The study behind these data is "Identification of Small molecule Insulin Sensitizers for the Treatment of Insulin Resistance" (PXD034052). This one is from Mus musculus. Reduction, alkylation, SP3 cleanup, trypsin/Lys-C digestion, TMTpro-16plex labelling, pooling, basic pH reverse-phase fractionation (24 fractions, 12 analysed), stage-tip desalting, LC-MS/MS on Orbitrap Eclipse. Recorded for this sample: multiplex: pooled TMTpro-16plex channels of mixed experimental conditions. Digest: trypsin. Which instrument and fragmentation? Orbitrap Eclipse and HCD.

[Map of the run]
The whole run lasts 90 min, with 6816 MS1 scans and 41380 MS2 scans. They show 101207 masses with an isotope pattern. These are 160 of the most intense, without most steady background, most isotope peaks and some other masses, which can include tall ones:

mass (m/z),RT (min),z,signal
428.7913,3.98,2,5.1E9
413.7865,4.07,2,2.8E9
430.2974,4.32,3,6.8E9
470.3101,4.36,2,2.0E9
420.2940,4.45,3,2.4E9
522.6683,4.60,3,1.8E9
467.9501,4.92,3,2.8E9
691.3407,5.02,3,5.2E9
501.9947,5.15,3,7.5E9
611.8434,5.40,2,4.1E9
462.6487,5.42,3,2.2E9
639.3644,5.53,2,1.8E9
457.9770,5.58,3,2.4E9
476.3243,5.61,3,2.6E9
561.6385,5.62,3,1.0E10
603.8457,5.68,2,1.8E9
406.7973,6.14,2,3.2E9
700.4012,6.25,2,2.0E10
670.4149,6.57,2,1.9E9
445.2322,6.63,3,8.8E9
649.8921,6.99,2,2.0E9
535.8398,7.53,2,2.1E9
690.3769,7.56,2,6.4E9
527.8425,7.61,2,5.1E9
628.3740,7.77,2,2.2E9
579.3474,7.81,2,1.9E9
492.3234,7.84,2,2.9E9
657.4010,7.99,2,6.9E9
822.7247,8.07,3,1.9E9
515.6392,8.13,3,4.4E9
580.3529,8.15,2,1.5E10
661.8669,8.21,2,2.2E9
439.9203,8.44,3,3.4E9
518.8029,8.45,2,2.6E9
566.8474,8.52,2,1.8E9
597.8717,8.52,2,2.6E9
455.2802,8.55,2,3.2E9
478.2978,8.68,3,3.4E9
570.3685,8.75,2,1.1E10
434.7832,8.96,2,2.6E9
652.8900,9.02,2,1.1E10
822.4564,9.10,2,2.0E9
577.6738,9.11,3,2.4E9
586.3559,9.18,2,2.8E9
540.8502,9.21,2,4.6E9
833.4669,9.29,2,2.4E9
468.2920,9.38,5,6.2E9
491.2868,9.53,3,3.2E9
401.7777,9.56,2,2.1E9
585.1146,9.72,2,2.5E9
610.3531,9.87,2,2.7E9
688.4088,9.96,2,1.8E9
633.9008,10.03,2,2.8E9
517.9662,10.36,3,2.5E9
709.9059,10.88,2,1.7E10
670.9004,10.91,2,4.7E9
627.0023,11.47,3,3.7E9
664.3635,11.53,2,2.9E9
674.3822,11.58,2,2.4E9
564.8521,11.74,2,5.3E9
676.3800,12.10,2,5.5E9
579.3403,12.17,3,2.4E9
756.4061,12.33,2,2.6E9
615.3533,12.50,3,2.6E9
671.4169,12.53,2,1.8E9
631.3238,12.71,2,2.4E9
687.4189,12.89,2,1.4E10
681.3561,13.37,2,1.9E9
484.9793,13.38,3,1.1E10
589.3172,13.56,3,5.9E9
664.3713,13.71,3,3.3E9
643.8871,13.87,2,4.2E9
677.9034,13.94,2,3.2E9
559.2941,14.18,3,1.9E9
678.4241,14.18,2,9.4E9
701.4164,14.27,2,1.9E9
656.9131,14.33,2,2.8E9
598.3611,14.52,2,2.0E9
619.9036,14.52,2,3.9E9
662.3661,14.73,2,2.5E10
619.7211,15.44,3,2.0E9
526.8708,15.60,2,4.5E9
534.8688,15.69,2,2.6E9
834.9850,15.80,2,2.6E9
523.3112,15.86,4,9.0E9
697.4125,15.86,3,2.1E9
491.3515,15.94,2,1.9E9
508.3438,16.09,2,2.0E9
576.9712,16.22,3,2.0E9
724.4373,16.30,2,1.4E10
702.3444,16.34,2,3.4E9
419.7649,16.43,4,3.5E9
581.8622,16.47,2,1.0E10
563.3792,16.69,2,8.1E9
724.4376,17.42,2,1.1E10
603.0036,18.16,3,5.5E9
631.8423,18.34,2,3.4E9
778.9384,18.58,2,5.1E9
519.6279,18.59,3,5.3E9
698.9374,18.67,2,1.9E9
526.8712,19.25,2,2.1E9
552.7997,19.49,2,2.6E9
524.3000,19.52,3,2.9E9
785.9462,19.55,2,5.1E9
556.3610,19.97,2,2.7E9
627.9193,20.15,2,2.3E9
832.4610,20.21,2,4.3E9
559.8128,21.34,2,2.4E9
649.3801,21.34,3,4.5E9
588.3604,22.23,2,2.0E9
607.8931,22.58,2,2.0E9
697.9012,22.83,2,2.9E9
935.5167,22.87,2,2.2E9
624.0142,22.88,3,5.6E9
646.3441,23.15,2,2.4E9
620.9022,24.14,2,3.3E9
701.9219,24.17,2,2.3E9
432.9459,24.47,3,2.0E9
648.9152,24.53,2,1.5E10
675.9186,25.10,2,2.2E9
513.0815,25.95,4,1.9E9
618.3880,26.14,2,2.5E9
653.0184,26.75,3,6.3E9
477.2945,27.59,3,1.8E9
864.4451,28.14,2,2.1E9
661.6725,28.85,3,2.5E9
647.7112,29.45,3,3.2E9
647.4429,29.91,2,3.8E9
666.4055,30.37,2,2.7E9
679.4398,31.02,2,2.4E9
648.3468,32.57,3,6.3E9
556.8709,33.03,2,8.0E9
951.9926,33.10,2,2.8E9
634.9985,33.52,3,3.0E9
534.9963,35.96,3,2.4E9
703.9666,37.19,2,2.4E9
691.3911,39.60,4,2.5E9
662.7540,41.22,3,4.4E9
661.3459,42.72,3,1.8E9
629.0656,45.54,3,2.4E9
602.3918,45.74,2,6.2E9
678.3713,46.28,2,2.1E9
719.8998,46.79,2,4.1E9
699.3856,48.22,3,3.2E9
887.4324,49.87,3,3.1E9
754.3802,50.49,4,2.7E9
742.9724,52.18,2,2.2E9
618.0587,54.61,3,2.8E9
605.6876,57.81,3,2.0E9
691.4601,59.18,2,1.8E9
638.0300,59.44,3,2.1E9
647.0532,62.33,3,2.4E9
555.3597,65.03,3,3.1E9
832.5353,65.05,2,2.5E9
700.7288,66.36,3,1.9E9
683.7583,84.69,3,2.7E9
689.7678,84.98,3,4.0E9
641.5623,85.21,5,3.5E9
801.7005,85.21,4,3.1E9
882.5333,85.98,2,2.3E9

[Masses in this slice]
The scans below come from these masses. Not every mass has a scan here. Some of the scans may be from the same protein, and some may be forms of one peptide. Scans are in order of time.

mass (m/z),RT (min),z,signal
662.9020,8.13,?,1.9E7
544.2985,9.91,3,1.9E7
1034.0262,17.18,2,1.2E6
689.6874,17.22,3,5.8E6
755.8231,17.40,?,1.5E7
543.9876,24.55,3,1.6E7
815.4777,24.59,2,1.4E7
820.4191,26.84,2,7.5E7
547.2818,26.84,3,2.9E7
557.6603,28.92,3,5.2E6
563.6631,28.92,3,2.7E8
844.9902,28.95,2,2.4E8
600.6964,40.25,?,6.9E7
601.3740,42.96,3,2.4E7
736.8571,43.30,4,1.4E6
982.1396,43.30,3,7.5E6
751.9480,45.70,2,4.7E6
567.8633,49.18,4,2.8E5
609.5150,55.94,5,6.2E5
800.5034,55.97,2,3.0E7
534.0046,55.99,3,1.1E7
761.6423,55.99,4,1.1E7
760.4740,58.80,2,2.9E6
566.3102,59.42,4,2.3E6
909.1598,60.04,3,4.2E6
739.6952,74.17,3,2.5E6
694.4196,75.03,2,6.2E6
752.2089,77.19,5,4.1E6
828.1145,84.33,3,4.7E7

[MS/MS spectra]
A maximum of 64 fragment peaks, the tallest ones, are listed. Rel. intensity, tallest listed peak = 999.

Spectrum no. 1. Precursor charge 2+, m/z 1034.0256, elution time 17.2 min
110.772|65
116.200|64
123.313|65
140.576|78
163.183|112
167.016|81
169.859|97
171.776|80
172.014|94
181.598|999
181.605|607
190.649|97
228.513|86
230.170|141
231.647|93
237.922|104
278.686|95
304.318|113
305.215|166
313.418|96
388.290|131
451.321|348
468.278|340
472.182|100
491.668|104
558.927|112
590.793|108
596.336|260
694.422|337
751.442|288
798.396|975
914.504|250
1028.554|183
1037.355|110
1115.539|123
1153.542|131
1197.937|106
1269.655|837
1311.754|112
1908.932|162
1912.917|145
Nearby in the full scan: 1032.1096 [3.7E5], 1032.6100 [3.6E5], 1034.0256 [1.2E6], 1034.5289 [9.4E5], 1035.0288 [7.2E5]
Fragment annotation:
y1	451.321
y3	694.422
y4	751.442
y5	914.504
y6	1028.554
y9	1269.655
b1	468.278
b2	596.336
b4	798.396
b8	1153.542
intact tag	305.215
ID: [TMTpro]-YQSDPSGNYGGWK[TMTpro] (prob. 0.99)
Source protein: Proteasome subunit alpha type-4 (Psma4, Q9R1P0)

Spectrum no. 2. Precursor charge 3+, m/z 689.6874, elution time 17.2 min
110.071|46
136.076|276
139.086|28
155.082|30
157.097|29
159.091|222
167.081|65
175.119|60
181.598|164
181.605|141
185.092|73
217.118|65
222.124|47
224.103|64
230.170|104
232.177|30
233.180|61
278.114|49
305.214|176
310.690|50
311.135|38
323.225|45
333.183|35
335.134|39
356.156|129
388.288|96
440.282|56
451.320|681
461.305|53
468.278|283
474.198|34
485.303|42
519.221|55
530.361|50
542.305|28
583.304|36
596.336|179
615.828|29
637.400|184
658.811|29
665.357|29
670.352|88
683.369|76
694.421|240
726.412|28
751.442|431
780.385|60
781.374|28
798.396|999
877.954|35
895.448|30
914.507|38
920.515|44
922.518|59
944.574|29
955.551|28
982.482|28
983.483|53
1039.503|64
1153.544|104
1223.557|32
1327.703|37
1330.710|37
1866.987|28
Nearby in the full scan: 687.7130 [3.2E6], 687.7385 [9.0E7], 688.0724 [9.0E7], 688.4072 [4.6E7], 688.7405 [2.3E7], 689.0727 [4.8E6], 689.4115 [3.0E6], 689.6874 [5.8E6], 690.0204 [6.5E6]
The same neutral mass as scan 1, in a different charge state and at about the same time. Recurring here: that scan's b1, b2, b4, b8, y1, y3, y4 and y5.
Fragment annotation:
y1	451.320
y2	637.400
y3	694.421
y4	751.442
y5	914.507
b1	468.278
b2	596.336
b3	683.369
b4	798.396
b5	895.448
b6	982.482
b7	1039.503
b8	1153.544
y2-NH3(2+)	310.690
b3-H2O	665.357
b4-H2O	780.385
b4-NH3	781.374
a1	440.282
internal-PS-CO	157.097
internal-PS-H2O	167.081
internal-PS	185.092
internal-NY	278.114
internal-GNY	335.134
internal-PSGN	356.156
internal-PSGNY	519.221
immonium Y	136.076
immonium W	159.091
intact tag	305.214
ID: [TMTpro]-YQSDPSGNYGGWK[TMTpro] (prob. 0.99)
Source protein: Proteasome subunit alpha type-4 (Psma4, Q9R1P0)

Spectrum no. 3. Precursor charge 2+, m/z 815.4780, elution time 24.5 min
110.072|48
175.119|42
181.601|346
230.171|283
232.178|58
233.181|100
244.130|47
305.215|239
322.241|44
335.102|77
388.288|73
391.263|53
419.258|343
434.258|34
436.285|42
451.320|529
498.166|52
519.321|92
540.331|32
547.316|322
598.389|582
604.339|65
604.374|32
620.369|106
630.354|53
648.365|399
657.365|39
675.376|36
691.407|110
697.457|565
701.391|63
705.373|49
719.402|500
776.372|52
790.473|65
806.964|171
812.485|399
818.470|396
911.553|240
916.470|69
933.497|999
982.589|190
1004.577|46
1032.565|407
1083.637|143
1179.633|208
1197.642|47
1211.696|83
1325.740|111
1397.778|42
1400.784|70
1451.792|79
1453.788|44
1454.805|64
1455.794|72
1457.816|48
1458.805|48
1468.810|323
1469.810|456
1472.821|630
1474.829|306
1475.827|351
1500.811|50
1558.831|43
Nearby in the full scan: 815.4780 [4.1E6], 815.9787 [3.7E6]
Fragment annotation:
y1	451.320
y2	598.389
y3	697.457
y4	812.485
y5	911.553
y6	982.589
y7	1083.637
y8	1211.696
b1	419.258
b2	547.316
b3	648.365
b4	719.402
b5	818.470
b6	933.497
b7	1032.565
b8	1179.633
b3-H2O	630.354
b4-H2O	701.391
b6-NH3	916.470
a1	391.263
a2	519.321
a3	620.369
a4	691.407
a5	790.473
a7	1004.577
prec-NH3(2+)	806.964
intact tag	305.215
ID: [TMTpro]-NQTAVDVFK[TMTpro] (prob. 0.99)
Source protein: GTP-binding protein Rheb (Rheb, Q921J2)

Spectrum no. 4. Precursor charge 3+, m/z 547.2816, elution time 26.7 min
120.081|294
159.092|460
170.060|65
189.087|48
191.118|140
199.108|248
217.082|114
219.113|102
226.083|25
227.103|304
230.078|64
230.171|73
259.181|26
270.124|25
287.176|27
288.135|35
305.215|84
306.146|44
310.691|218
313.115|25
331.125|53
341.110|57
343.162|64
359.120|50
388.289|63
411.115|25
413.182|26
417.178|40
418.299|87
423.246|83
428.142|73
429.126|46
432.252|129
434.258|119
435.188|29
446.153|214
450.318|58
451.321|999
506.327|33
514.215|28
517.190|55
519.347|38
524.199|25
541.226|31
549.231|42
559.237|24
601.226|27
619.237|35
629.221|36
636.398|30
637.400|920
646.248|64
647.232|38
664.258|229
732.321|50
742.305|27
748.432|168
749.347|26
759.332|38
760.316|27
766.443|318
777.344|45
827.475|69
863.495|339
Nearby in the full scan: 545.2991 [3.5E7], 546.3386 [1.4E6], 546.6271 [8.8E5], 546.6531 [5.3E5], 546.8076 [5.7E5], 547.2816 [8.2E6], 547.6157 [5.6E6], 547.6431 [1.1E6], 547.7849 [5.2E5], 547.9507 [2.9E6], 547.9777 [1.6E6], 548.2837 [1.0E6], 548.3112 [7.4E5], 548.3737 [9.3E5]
Fragment annotation:
y1	451.321
y2	637.400
y3	766.443
y4	863.495
y4(2+)	432.252
b2	219.113
b3	306.146
b4	435.188
b5	549.231
b6	664.258
b7	777.344
y2-NH3(2+)	310.691
y3-H2O	748.432
y4-H2O(2+)	423.246
b3-H2O	288.135
b4-H2O	417.178
b6-H2O	646.248
b6-NH3	647.232
b7-H2O	759.332
b7-NH3	760.316
a2	191.118
a7	749.347
internal-SE-CO	189.087
internal-PE-CO	199.108
internal-SE	217.082
internal-PE	227.103
internal-ND	230.078
internal-SEN-H2O	313.115
internal-SEN	331.125
internal-END-H2O	341.110
internal-NDL	343.162
internal-END	359.120
internal-PEW	413.182
internal-SEND	446.153
immonium F	120.081
immonium W	159.092
intact tag	305.215
ID: FASENDLPEWK[TMTpro] (prob. 0.99)
Source protein: Ran-specific GTPase-activating protein (Ranbp1, P34022)

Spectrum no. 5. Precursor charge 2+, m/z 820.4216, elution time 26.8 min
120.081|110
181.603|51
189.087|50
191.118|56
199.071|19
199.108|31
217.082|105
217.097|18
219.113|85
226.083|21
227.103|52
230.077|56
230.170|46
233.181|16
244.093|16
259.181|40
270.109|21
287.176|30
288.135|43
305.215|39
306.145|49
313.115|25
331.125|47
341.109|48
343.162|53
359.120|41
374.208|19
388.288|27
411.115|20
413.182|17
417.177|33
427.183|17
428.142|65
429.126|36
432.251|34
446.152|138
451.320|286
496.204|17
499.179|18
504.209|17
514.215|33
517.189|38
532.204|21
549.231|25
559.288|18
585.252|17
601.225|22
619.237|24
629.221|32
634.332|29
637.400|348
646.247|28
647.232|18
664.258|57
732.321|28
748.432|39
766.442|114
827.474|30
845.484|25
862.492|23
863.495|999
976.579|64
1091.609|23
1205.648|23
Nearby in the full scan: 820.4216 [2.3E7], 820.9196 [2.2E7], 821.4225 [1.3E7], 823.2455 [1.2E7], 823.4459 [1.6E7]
The same neutral mass as scan 4, in a different charge state and at about the same time. Shared peaks include that scan's b2, b3, b5, b6, y1, y2, y3 and y4.
Fragment annotation:
y1	451.320
y2	637.400
y3	766.442
y4	863.495
y5	976.579
y6	1091.609
y7	1205.648
b2	219.113
b3	306.145
b5	549.231
b6	664.258
y3-H2O	748.432
y4-H2O	845.484
b3-H2O	288.135
b4-H2O	417.177
b5-NH3	532.204
b6-H2O	646.247
b6-NH3	647.232
a2	191.118
internal-SE-CO	189.087
internal-SE-H2O	199.071
internal-PE-CO	199.108
internal-SE	217.082
internal-EN-H2O	226.083
internal-PE	227.103
internal-ND	230.077
internal-EN	244.093
internal-SEN-H2O	313.115
internal-SEN	331.125
internal-END-H2O	341.109
internal-NDL	343.162
internal-END	359.120
internal-PEW	413.182
internal-SEND	446.152
immonium F	120.081
intact tag	305.215
ID: FASENDLPEWK[TMTpro] (prob. 0.99)
Source protein: Ran-specific GTPase-activating protein (Ranbp1, P34022)

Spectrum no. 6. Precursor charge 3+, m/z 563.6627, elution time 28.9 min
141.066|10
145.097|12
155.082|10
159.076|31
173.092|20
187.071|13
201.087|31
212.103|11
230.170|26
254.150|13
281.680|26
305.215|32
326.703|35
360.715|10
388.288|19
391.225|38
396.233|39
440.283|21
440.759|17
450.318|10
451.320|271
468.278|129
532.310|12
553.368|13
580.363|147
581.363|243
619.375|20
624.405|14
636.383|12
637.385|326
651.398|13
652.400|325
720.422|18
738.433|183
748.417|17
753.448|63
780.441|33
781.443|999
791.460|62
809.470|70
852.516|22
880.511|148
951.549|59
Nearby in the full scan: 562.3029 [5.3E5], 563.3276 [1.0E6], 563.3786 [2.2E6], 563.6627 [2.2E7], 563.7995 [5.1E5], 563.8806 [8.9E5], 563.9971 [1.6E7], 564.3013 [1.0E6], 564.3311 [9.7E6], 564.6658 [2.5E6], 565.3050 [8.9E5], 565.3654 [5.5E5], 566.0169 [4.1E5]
Fragment annotation:
y1	451.320
y2	580.363
y3	637.385
y4	738.433
y5	809.470
b1	468.278
b2	581.363
b3	652.400
b4	781.443
b5	880.511
b6	951.549
y2-H2O(2+)	281.680
y3-H2O	619.375
y4-H2O	720.422
y4-H2O(2+)	360.715
y5-H2O	791.460
y5-H2O(2+)	396.233
a1	440.283
a2	553.368
a3	624.405
a4	753.448
a5	852.516
internal-TG-H2O	141.066
internal-AT-CO	145.097
internal-AT-H2O	155.082
internal-TG	159.076
internal-AT	173.092
internal-GE	187.071
internal-AE	201.087
intact tag	305.215
ID: [TMTpro]-YLAEVATGEK[TMTpro] (prob. 0.99)
Source protein: 14-3-3 protein gamma (Ywhag, P61982)

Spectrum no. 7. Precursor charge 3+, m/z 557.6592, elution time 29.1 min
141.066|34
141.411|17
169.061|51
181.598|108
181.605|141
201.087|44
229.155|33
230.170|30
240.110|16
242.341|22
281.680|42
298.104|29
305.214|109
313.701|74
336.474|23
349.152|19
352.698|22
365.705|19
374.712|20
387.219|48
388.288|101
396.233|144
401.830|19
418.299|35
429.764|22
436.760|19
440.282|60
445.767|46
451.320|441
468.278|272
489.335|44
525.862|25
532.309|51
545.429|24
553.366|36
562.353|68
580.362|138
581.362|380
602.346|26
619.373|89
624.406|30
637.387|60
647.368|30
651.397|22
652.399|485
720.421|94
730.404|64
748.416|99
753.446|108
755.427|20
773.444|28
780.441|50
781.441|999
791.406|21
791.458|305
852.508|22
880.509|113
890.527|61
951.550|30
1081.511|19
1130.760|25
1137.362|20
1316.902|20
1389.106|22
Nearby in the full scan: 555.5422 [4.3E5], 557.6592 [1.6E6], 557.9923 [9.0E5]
Fragment annotation: -
ID: unknown

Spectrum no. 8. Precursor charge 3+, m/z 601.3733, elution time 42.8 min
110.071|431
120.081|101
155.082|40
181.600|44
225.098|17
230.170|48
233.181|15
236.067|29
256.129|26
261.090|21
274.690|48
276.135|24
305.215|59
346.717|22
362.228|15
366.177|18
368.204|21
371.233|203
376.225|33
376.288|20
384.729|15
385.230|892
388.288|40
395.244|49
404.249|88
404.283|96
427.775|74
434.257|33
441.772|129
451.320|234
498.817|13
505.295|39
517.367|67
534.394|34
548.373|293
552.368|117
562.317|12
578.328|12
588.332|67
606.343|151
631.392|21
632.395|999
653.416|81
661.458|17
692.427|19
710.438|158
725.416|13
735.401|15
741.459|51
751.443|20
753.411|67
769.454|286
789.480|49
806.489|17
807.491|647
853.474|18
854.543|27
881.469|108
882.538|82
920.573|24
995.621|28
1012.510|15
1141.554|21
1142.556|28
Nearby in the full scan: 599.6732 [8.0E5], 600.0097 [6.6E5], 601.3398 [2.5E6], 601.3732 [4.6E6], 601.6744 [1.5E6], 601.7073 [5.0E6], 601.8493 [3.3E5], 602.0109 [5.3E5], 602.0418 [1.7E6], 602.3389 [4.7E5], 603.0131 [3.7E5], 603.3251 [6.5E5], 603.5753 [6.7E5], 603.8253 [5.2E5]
Fragment annotation:
y1	451.320
y2	552.368
y3	653.416
y4	710.438
y5	807.491
y5(2+)	404.249
y6	920.573
b1	404.283
b2	517.367
b3	632.395
b4	769.454
b4(2+)	385.230
b5	882.538
b5(2+)	441.772
b6	995.621
y4-H2O	692.427
y4-H2O(2+)	346.717
y5-H2O	789.480
y5-H2O(2+)	395.244
b4-H2O	751.443
b4-H2O(2+)	376.225
a1	376.288
a4	741.459
a5	854.543
internal-PG	155.082
internal-PGT	256.129
internal-LDH	366.177
immonium H	110.071
intact tag	305.215
ID: [TMTpro]-VLDHLIPGTTK[TMTpro] (prob. 0.99)
Source protein: Mitochondrial inner membrane protein Mpv17 (Mpv17, P19258)
Another precursor seems to contribute: [TMTpro]-EATFQMELPK[TMTpro], charge 3, m/z 601.34; its peaks: b2 505.295, y2 548.373, b3 606.343, y3 661.458, b4 753.411, b5 881.469, b6 1012.510, b7 1141.554

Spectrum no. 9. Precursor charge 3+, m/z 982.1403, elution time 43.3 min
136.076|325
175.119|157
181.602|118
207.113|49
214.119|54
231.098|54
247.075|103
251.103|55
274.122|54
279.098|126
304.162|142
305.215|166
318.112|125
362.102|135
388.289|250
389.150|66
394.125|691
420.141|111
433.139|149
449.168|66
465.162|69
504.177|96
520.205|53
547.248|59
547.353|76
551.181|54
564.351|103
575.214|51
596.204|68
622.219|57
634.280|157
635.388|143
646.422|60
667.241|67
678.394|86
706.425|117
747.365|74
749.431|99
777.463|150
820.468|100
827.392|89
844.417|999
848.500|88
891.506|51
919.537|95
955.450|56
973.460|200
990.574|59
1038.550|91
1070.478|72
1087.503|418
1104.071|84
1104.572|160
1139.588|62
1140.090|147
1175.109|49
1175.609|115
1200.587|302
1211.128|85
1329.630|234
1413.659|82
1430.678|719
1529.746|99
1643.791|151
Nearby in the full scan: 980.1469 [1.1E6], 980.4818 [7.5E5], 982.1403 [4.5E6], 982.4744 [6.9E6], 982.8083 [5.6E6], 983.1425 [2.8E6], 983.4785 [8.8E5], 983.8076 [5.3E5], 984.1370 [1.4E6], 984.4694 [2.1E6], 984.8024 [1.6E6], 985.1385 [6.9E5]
Fragment annotation:
y1	175.119
y2	304.162
y4	547.248
y5	634.280
y6	747.365
y7	844.417
y8	973.460
y9	1087.503
y10	1200.587
y11	1329.630
y12	1430.678
y13	1529.746
y14	1643.791
y15(2+)	1038.550
y16(2+)	1104.071
y17(2+)	1139.588
y18(2+)	1175.109
b2	279.098
b3	394.125
b5	596.204
b6	667.241
y7-NH3	827.392
y8-H2O	955.450
y9-NH3	1070.478
y12-NH3	1413.659
a2	251.103
internal-NV	214.119
internal-TE	231.098
internal-DM	247.075
internal-MAA	274.122
internal-DMA	318.112
internal-DDM	362.102
internal-DMAA	389.150
internal-DDMA	433.139
internal-K[TMTpro]N	547.353
internal-MK[TMTpro]	564.351
internal-AMK[TMTpro]	635.388
internal-K[TMTpro]NV	646.422
internal-MK[TMTpro]N	678.394
internal-AAMK[TMTpro]	706.425
internal-AMK[TMTpro]N	749.431
internal-MK[TMTpro]NV	777.463
immonium Y	136.076
intact tag	305.215
y16(2+) isotope	1104.572
y17(2+) isotope	1140.090
y18(2+) isotope	1175.609
ID: YDDMAAAMK[TMTpro]NVTELNEPLSNEER (prob. 0.99)
Source protein: 14-3-3 protein gamma (Ywhag, P61982)

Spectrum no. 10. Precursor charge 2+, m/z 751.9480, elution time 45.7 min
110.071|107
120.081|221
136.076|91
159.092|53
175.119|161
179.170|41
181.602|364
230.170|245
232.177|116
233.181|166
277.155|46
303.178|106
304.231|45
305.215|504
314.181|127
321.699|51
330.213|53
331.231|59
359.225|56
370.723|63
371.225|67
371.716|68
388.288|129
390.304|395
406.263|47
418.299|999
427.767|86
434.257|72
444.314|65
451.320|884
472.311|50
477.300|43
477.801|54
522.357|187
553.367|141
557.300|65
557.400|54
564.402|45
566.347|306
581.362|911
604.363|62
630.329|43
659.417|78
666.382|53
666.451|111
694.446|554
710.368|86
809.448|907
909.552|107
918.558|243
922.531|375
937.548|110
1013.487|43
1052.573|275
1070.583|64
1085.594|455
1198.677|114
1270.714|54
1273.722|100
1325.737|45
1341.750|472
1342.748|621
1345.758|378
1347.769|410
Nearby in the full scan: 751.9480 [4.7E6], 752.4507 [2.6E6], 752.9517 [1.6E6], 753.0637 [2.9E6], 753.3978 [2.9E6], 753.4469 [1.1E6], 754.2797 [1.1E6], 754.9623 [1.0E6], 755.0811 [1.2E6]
Fragment annotation:
y1	451.320
y2	566.347
y4	809.448
y5	922.531
y6	1085.594
b1	418.299
b2	581.362
b3	694.446
b5	937.548
b6	1052.573
a1	390.304
a2	553.367
a3	666.451
a5	909.552
internal-YI	277.155
immonium Y	136.076
immonium W	159.092
intact tag	305.215
ID: [TMTpro]-LYIGWDK[TMTpro] (prob. 0.90)
Source protein: Proteasome subunit alpha type-4 (Psma4, Q9R1P0)

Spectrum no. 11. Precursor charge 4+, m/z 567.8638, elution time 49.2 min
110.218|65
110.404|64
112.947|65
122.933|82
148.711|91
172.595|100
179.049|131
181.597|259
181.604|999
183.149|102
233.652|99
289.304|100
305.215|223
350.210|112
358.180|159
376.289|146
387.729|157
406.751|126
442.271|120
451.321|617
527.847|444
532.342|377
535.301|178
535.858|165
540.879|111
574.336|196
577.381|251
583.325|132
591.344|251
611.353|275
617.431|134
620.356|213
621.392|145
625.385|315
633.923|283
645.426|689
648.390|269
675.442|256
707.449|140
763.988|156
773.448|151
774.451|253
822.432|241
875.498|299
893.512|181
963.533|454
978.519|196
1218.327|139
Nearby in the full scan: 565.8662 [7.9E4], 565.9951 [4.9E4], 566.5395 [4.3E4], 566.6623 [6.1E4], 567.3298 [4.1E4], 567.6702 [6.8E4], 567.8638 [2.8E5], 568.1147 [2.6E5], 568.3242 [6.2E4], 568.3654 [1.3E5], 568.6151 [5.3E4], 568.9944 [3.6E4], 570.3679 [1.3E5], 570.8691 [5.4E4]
Fragment annotation:
y1	451.321
y4(2+)	527.847
y5(2+)	577.381
y6(2+)	633.923
y8(2+)	763.988
b2	532.342
b3	645.426
a1	376.289
a3	617.431
internal-PIM[Oxidation]	358.180
intact tag	305.215
ID: [TMTpro]-VQIPIM[Oxidation]LVGNK[TMTpro]K[TMTpro] (prob. 0.99)
Source protein: GTP-binding protein Rheb (Rheb, Q921J2)

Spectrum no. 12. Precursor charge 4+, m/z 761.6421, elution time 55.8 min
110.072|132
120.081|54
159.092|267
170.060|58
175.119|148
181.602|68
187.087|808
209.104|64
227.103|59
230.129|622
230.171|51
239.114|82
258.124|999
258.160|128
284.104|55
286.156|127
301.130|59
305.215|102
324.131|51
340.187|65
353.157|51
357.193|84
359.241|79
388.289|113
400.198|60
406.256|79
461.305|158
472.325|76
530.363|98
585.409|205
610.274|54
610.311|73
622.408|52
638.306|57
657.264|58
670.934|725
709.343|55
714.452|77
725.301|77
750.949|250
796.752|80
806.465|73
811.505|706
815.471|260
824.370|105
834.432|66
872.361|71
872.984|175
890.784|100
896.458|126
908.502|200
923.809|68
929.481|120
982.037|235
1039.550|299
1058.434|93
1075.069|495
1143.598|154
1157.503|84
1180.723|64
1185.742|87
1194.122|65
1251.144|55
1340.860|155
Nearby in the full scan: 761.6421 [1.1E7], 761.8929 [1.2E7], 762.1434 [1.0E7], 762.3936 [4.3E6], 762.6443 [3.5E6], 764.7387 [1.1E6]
Fragment annotation:
y1	175.119
y3	359.241
y4	472.325
y5	585.409
y6	714.452
y7	811.505
y7(2+)	406.256
y8(2+)	622.408
y9	1340.860
y9(2+)	670.934
y10(2+)	750.949
y11(2+)	815.471
y12(2+)	872.984
y13(2+)	908.502
y14(2+)	982.037
y15(2+)	1039.550
y16(2+)	1075.069
y17(2+)	1143.598
y18(2+)	1194.122
y19(2+)	1251.144
y19(3+)	834.432
y20(3+)	896.458
y21(3+)	929.481
b2	258.124
b3	357.193
y11-H2O(2+)	806.465
a2	230.129
internal-HA	209.104
internal-PE	227.103
internal-TH	239.114
internal-WV-CO	258.160
internal-WV	286.156
internal-WN	301.130
internal-HAD	324.131
internal-PEL	340.187
internal-NTH	353.157
internal-VWN	400.198
internal-PK[TMTpro]	530.363
immonium H	110.072
immonium F	120.081
immonium W	159.092
intact tag	305.215
ID: AWVWNTHADFADEC[Carbamidomethyl]PK[TMTpro]PELLAIR (prob. 0.99)
Source protein: Ran-specific GTPase-activating protein (Ranbp1, P34022)

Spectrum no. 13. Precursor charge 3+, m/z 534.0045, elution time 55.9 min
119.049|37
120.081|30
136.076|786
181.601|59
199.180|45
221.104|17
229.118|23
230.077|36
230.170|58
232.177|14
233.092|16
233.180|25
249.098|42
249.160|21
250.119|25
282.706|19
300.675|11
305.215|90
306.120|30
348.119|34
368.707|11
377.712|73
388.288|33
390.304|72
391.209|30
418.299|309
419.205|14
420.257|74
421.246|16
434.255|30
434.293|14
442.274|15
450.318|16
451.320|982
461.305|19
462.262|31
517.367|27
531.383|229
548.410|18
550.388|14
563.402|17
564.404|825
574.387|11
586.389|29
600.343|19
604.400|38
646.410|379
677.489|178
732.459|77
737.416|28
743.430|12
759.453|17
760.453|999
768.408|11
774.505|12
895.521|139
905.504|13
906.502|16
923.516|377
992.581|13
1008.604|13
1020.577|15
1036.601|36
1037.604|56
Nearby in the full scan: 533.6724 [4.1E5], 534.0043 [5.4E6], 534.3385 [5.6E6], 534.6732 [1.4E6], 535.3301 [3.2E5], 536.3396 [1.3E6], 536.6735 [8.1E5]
Fragment annotation:
y1	451.320
y2	564.404
y2(2+)	282.706
y3	677.489
b1	418.299
b2	531.383
b3	646.410
b4	760.453
b5	923.516
b6	1036.601
y1-NH3	434.293
b4-NH3	743.430
b5-H2O	905.504
a1	390.304
a4	732.459
a5	895.521
a6	1008.604
internal-LD	229.118
internal-DN	230.077
immonium Y	136.076
intact tag	305.215
ID: [TMTpro]-LLDNYLIK[TMTpro] (prob. 0.99)
Source protein: 14-3-3 protein gamma (Ywhag, P61982)

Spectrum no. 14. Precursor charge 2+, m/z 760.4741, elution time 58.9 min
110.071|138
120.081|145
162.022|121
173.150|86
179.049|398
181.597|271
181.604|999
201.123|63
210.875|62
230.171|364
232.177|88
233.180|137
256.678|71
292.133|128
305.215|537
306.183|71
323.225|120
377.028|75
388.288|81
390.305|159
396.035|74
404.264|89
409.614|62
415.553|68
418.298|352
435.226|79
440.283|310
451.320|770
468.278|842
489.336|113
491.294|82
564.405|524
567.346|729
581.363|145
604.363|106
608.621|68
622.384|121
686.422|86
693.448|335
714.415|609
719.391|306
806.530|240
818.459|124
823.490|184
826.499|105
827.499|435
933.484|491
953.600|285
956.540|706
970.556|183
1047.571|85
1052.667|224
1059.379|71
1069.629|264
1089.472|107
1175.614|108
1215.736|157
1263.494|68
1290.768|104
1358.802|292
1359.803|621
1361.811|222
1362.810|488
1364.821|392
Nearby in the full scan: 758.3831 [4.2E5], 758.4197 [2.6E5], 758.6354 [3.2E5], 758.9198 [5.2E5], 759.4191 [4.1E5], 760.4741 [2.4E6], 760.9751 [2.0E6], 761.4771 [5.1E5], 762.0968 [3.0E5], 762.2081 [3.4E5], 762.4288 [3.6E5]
Fragment annotation:
y1	451.320
y2	564.405
y3	693.448
y4	806.530
y5	953.600
y6	1052.667
b1	468.278
b2	567.346
b3	714.415
b4	827.499
b5	956.540
b6	1069.629
a1	440.283
a3	686.422
immonium F	120.081
intact tag	305.215
ID: [TMTpro]-YVFLELK[TMTpro] (prob. 0.99)
Source protein: Tumor necrosis factor ligand superfamily member 9 (Tnfsf9, P41274)

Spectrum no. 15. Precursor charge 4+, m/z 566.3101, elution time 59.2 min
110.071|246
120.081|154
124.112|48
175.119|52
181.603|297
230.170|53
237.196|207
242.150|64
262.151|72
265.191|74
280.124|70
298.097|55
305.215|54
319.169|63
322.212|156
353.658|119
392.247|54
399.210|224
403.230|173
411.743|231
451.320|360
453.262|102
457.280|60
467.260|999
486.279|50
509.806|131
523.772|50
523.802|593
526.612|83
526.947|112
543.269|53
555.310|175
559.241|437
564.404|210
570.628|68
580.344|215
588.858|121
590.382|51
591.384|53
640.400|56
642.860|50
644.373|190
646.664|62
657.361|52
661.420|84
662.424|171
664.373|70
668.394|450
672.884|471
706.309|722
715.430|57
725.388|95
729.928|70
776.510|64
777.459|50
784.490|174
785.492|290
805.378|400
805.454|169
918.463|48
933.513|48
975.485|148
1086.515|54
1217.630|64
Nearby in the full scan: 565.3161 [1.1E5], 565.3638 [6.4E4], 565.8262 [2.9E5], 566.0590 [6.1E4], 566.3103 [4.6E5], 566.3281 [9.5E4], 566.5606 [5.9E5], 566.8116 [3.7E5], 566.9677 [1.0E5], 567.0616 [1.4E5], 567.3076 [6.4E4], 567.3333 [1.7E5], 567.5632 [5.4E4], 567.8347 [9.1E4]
Fragment annotation:
y1	175.119
y2	262.151
y3	399.210
y4	559.241
y4(2+)	280.124
y5	706.309
y5(2+)	353.658
y6	805.378
y7	918.463
y8	975.485
b1	392.247
b2	555.310
b3	668.394
b4	805.454
b4(2+)	403.230
b5	933.513
b5(2+)	467.260
b6(2+)	523.802
b7(2+)	580.344
b8(2+)	644.373
b9(2+)	672.884
y9-NH3	1086.515
y9-H2O(2+)	543.269
b9-NH3(2+)	664.373
a3	640.400
a4	777.459
internal-QI	242.150
internal-C[Carbamidomethyl]H	298.097
immonium H	110.071
immonium F	120.081
intact tag	305.215
ID: [TMTpro]-SYLHQILQGIVFC[Carbamidomethyl]HSR (prob. 0.99)
Source protein: Cyclin-dependent kinase 1 (Cdk1, P11440)

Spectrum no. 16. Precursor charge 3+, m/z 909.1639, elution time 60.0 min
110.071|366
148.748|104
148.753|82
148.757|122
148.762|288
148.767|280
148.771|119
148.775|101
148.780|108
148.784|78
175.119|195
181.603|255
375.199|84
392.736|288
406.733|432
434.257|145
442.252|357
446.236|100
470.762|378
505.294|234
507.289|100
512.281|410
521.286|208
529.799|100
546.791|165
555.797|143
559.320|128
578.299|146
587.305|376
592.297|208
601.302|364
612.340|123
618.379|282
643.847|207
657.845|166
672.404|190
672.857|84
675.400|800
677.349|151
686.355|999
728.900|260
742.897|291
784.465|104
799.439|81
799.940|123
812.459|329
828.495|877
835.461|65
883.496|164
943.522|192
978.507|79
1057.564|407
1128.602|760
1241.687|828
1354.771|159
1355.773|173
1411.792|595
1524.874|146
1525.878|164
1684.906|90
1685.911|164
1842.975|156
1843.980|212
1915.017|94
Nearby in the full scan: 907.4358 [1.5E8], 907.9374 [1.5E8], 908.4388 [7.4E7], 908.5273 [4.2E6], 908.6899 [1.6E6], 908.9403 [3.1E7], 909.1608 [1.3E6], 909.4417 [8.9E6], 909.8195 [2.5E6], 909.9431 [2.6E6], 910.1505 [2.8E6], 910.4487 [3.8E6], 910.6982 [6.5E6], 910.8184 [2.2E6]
Fragment annotation:
y1	175.119
y3	375.199
y4	446.236
y5	559.320
y6	672.404
y8	828.495
y9	943.522
y10	1057.564
y11	1128.602
y12	1241.687
y13	1354.771
y14	1411.792
y15	1524.874
y16	1684.906
y18	1842.975
b1	434.257
b2	505.294
b3	618.379
b4	675.400
b5	812.459
b5(2+)	406.733
b6	883.496
b6(2+)	442.252
b7(2+)	470.762
b8(2+)	521.286
b9(2+)	601.302
b10(2+)	657.845
b11(2+)	686.355
b12(2+)	742.897
b13(2+)	799.439
y11-H2O(2+)	555.797
y12-H2O(2+)	612.340
b8-H2O(2+)	512.281
b9-H2O(2+)	592.297
b11-H2O(2+)	677.349
a5	784.465
immonium H	110.071
b13(2+) isotope	799.940
y13 isotope	1355.773
y15 isotope	1525.878
y16 isotope	1685.911
y18 isotope	1843.980
ID: [TMTpro]-EAIGHAGTC[Carbamidomethyl]LGILANDGVLLAAER (prob. 0.99)
Source protein: Proteasome subunit alpha type-4 (Psma4, Q9R1P0)

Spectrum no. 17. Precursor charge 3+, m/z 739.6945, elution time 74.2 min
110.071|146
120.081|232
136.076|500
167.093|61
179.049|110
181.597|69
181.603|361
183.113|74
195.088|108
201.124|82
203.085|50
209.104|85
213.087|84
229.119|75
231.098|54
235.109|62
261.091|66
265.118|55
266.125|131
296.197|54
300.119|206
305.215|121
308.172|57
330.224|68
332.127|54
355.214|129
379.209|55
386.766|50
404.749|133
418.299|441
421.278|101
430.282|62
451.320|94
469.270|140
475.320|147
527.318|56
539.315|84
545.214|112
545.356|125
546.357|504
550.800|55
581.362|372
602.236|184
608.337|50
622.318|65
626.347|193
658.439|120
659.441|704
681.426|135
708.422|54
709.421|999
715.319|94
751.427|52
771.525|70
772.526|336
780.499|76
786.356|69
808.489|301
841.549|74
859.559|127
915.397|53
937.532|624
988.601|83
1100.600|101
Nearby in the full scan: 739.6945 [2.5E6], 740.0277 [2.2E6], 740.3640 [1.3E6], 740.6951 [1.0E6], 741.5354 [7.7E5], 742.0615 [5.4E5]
Fragment annotation:
y1	179.049
y5	545.214
y6	602.236
y7	715.319
y8	786.356
y9	915.397
b1	418.299
b2	581.362
b3	709.421
b4	808.489
b5	937.532
b6	1100.600
a3	681.426
a4	780.499
internal-GH-CO	167.093
internal-GH	195.088
internal-VE-CO	201.124
internal-AM	203.085
internal-HA	209.104
internal-VE	229.119
internal-YA	235.109
internal-ME	261.091
internal-GHA	266.125
internal-IGH	308.172
internal-AME	332.127
internal-AIGH	379.209
immonium H	110.071
immonium Y	136.076
intact tag	305.215
ID: [TMTpro]-LYQVEYAMEAIGHAGTC[Carbamidomethyl] (prob. 0.99)
Source protein: Proteasome subunit alpha type-4 (Psma4, Q9R1P0)

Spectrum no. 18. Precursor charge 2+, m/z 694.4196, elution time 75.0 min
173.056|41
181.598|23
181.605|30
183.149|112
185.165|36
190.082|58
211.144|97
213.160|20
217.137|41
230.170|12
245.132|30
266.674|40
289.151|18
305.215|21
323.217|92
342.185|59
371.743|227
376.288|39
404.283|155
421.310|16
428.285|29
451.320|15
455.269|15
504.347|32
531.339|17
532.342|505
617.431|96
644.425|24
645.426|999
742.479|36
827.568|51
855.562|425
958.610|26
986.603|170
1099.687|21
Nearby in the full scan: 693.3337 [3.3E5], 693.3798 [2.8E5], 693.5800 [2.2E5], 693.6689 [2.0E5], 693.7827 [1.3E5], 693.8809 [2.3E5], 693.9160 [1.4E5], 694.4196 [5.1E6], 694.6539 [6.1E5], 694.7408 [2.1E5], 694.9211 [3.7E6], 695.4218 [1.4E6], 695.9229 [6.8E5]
Fragment annotation:
y2	190.082
y3	289.151
b1	404.283
b2	532.342
b3	645.426
b4	742.479
b5	855.562
b6	986.603
b7	1099.687
y2-NH3	173.056
a1	376.288
a2	504.347
a3	617.431
a5	827.568
a6	958.610
internal-IP-CO	183.149
internal-LV-CO	185.165
internal-IP	211.144
internal-LV	213.160
internal-IM-CO	217.137
internal-IM	245.132
internal-PIM	342.185
internal-IPIM	455.269
intact tag	305.215
ID: [TMTpro]-VQIPIMLVGN (prob. 0.99)
Source protein: GTP-binding protein Rheb (Rheb, Q921J2)

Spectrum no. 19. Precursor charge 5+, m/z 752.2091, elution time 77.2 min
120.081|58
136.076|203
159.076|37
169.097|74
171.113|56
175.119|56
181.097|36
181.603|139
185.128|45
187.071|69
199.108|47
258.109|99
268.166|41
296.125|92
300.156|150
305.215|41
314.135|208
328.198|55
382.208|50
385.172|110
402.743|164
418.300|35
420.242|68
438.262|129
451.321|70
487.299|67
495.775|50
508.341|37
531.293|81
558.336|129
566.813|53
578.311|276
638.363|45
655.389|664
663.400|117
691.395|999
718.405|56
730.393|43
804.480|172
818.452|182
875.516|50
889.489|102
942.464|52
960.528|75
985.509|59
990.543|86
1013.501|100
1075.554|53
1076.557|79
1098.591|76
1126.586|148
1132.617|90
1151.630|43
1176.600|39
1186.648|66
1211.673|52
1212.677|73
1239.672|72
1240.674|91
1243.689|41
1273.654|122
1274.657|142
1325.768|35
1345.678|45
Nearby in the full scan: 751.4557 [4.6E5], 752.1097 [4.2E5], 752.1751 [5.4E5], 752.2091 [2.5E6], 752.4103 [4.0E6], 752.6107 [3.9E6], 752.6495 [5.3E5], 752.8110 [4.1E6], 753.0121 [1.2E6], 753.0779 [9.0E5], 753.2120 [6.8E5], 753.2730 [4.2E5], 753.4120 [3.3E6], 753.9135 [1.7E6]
Fragment annotation:
y1	175.119
y4	487.299
y5	558.336
y6	655.389
y6(2+)	328.198
y7	818.452
y8	889.489
y9	960.528
y10	1075.554
y11	1176.600
y12	1273.654
b1	420.242
b3	578.311
b4	691.395
b5	804.480
b6	875.516
b7	990.543
b9	1132.617
y6-NH3	638.363
a4	663.400
internal-TG	159.076
internal-PA	169.097
internal-GL	171.113
internal-PT-H2O	181.097
internal-LA	185.128
internal-AD	187.071
internal-PT	199.108
internal-ADA	258.109
internal-PAV	268.166
internal-PTD-H2O	296.125
internal-LAD	300.156
internal-PTD	314.135
internal-PAVN	382.208
internal-PTDA	385.172
immonium Y	136.076
intact tag	305.215
y12 isotope	1274.657
ID: [TMTpro]-DTGLLADAALLSDTVRPTNAALPTDAAYPAVNVR (prob. 0.99)
Source protein: Tumor necrosis factor ligand superfamily member 9 (Tnfsf9, P41274)

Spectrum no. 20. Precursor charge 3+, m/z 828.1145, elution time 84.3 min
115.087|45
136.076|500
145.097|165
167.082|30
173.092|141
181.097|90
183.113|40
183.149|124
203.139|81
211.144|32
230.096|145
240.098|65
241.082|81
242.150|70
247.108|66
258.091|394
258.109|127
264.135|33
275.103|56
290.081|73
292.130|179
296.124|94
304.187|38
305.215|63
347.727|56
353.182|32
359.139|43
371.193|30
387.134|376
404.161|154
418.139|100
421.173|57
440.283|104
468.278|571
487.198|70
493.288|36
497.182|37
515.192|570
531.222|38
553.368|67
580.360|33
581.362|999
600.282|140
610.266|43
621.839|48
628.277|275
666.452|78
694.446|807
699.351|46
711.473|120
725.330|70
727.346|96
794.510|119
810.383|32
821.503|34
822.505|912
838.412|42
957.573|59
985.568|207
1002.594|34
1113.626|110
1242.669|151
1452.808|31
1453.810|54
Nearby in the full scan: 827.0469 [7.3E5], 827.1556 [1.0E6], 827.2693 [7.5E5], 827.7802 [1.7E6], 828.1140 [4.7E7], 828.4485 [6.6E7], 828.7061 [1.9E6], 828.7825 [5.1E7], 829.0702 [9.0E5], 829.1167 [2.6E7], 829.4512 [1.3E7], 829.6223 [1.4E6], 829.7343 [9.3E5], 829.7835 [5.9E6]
Fragment annotation:
y2	203.139
y3	304.187
b1	468.278
b2	581.362
b3	694.446
b4	822.505
b5	985.568
b6	1113.626
b7	1242.669
b9	1452.808
a1	440.283
a2	553.368
a3	666.452
a4	794.510
a5	957.573
internal-TA-CO	145.097
internal-TA	173.092
internal-PI-CO	183.149
internal-PI	211.144
internal-PC[Carbamidomethyl]-CO	230.096
internal-QE-H2O	240.098
internal-LQ	242.150
internal-PC[Carbamidomethyl]	258.091
internal-QE	258.109
internal-QY-CO	264.135
internal-C[Carbamidomethyl]E	290.081
internal-QY	292.130
internal-EQL-H2O	353.182
internal-EQL	371.193
internal-PC[Carbamidomethyl]E	387.134
internal-C[Carbamidomethyl]EQ	418.139
internal-YQE	421.173
internal-PC[Carbamidomethyl]EQ	515.192
internal-C[Carbamidomethyl]EQL	531.222
internal-PC[Carbamidomethyl]EQL	628.277
internal-PIPC[Carbamidomethyl]EQ	725.330
internal-PC[Carbamidomethyl]EQLV	727.346
immonium Y	136.076
intact tag	305.215
ID: [TMTpro]-YLLQYQEPIPC[Carbamidomethyl]EQLVTAL (prob. 0.99)
Source protein: Proteasome subunit alpha type-4 (Psma4, Q9R1P0)

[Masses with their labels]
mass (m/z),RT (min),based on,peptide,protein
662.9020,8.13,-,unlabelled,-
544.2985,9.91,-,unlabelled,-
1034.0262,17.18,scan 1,[TMTpro]-YQSDPSGNYGGWK[TMTpro],Psma4
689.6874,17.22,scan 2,[TMTpro]-YQSDPSGNYGGWK[TMTpro],Psma4
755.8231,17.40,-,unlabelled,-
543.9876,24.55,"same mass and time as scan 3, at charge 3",[TMTpro]-NQTAVDVFK[TMTpro],Rheb
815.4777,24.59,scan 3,[TMTpro]-NQTAVDVFK[TMTpro],Rheb
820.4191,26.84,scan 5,FASENDLPEWK[TMTpro],Ranbp1
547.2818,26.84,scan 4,FASENDLPEWK[TMTpro],Ranbp1
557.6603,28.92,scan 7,unlabelled,-
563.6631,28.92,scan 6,[TMTpro]-YLAEVATGEK[TMTpro],Ywhag
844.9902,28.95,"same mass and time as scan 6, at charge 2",[TMTpro]-YLAEVATGEK[TMTpro],Ywhag
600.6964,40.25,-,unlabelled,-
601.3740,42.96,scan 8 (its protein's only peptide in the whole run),[TMTpro]-VLDHLIPGTTK[TMTpro],Mpv17 (rests on one peptide)
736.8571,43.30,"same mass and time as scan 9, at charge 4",YDDMAAAMK[TMTpro]NVTELNEPLSNEER,Ywhag
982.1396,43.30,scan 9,YDDMAAAMK[TMTpro]NVTELNEPLSNEER,Ywhag
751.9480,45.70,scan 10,[TMTpro]-LYIGWDK[TMTpro],Psma4
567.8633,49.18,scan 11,[TMTpro]-VQIPIM[Oxidation]LVGNK[TMTpro]K[TMTpro],Rheb
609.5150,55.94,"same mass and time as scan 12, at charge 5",AWVWNTHADFADEC[Carbamidomethyl]PK[TMTpro]PELLAIR,Ranbp1
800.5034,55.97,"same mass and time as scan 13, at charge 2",[TMTpro]-LLDNYLIK[TMTpro],Ywhag
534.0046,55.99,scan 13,[TMTpro]-LLDNYLIK[TMTpro],Ywhag
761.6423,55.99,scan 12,AWVWNTHADFADEC[Carbamidomethyl]PK[TMTpro]PELLAIR,Ranbp1
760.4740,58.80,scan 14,[TMTpro]-YVFLELK[TMTpro],Tnfsf9
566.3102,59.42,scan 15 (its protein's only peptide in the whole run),[TMTpro]-SYLHQILQGIVFC[Carbamidomethyl]HSR,Cdk1 (rests on one peptide)
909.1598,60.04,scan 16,[TMTpro]-EAIGHAGTC[Carbamidomethyl]LGILANDGVLLAAER,Psma4
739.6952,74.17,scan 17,[TMTpro]-LYQVEYAMEAIGHAGTC[Carbamidomethyl],Psma4
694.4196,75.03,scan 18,[TMTpro]-VQIPIMLVGN,Rheb
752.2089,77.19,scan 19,[TMTpro]-DTGLLADAALLSDTVRPTNAALPTDAAYPAVNVR,Tnfsf9
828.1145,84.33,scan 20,[TMTpro]-YLLQYQEPIPC[Carbamidomethyl]EQLVTAL,Psma4

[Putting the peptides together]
- Scans 1, 2, 10, 16, 17 and 20: 5 peptides of Proteasome subunit alpha type-4 (Psma4, Q9R1P0). These scans cover residues 18-49, 97-114, 135-141 and 148-160 of its 261 residues.
- Scans 3, 11 and 18: 3 peptides of GTP-binding protein Rheb (Rheb, Q921J2). These scans cover residues 110-121 and 153-161 of its 184 residues.
- Scans 4, 5 and 12: 2 peptides of Ran-specific GTPase-activating protein (Ranbp1, P34022). These scans cover residues 58-68 and 119-141 of its 203 residues.
- Scans 6, 9 and 13: 3 peptides of 14-3-3 protein gamma (Ywhag, P61982). These scans cover residues 20-42, 103-110 and 133-142 of its 247 residues.
- Scans 14 and 19: 2 peptides of Tumor necrosis factor ligand superfamily member 9 (Tnfsf9, P41274). These scans cover residues 31-64 and 199-205 of its 309 residues.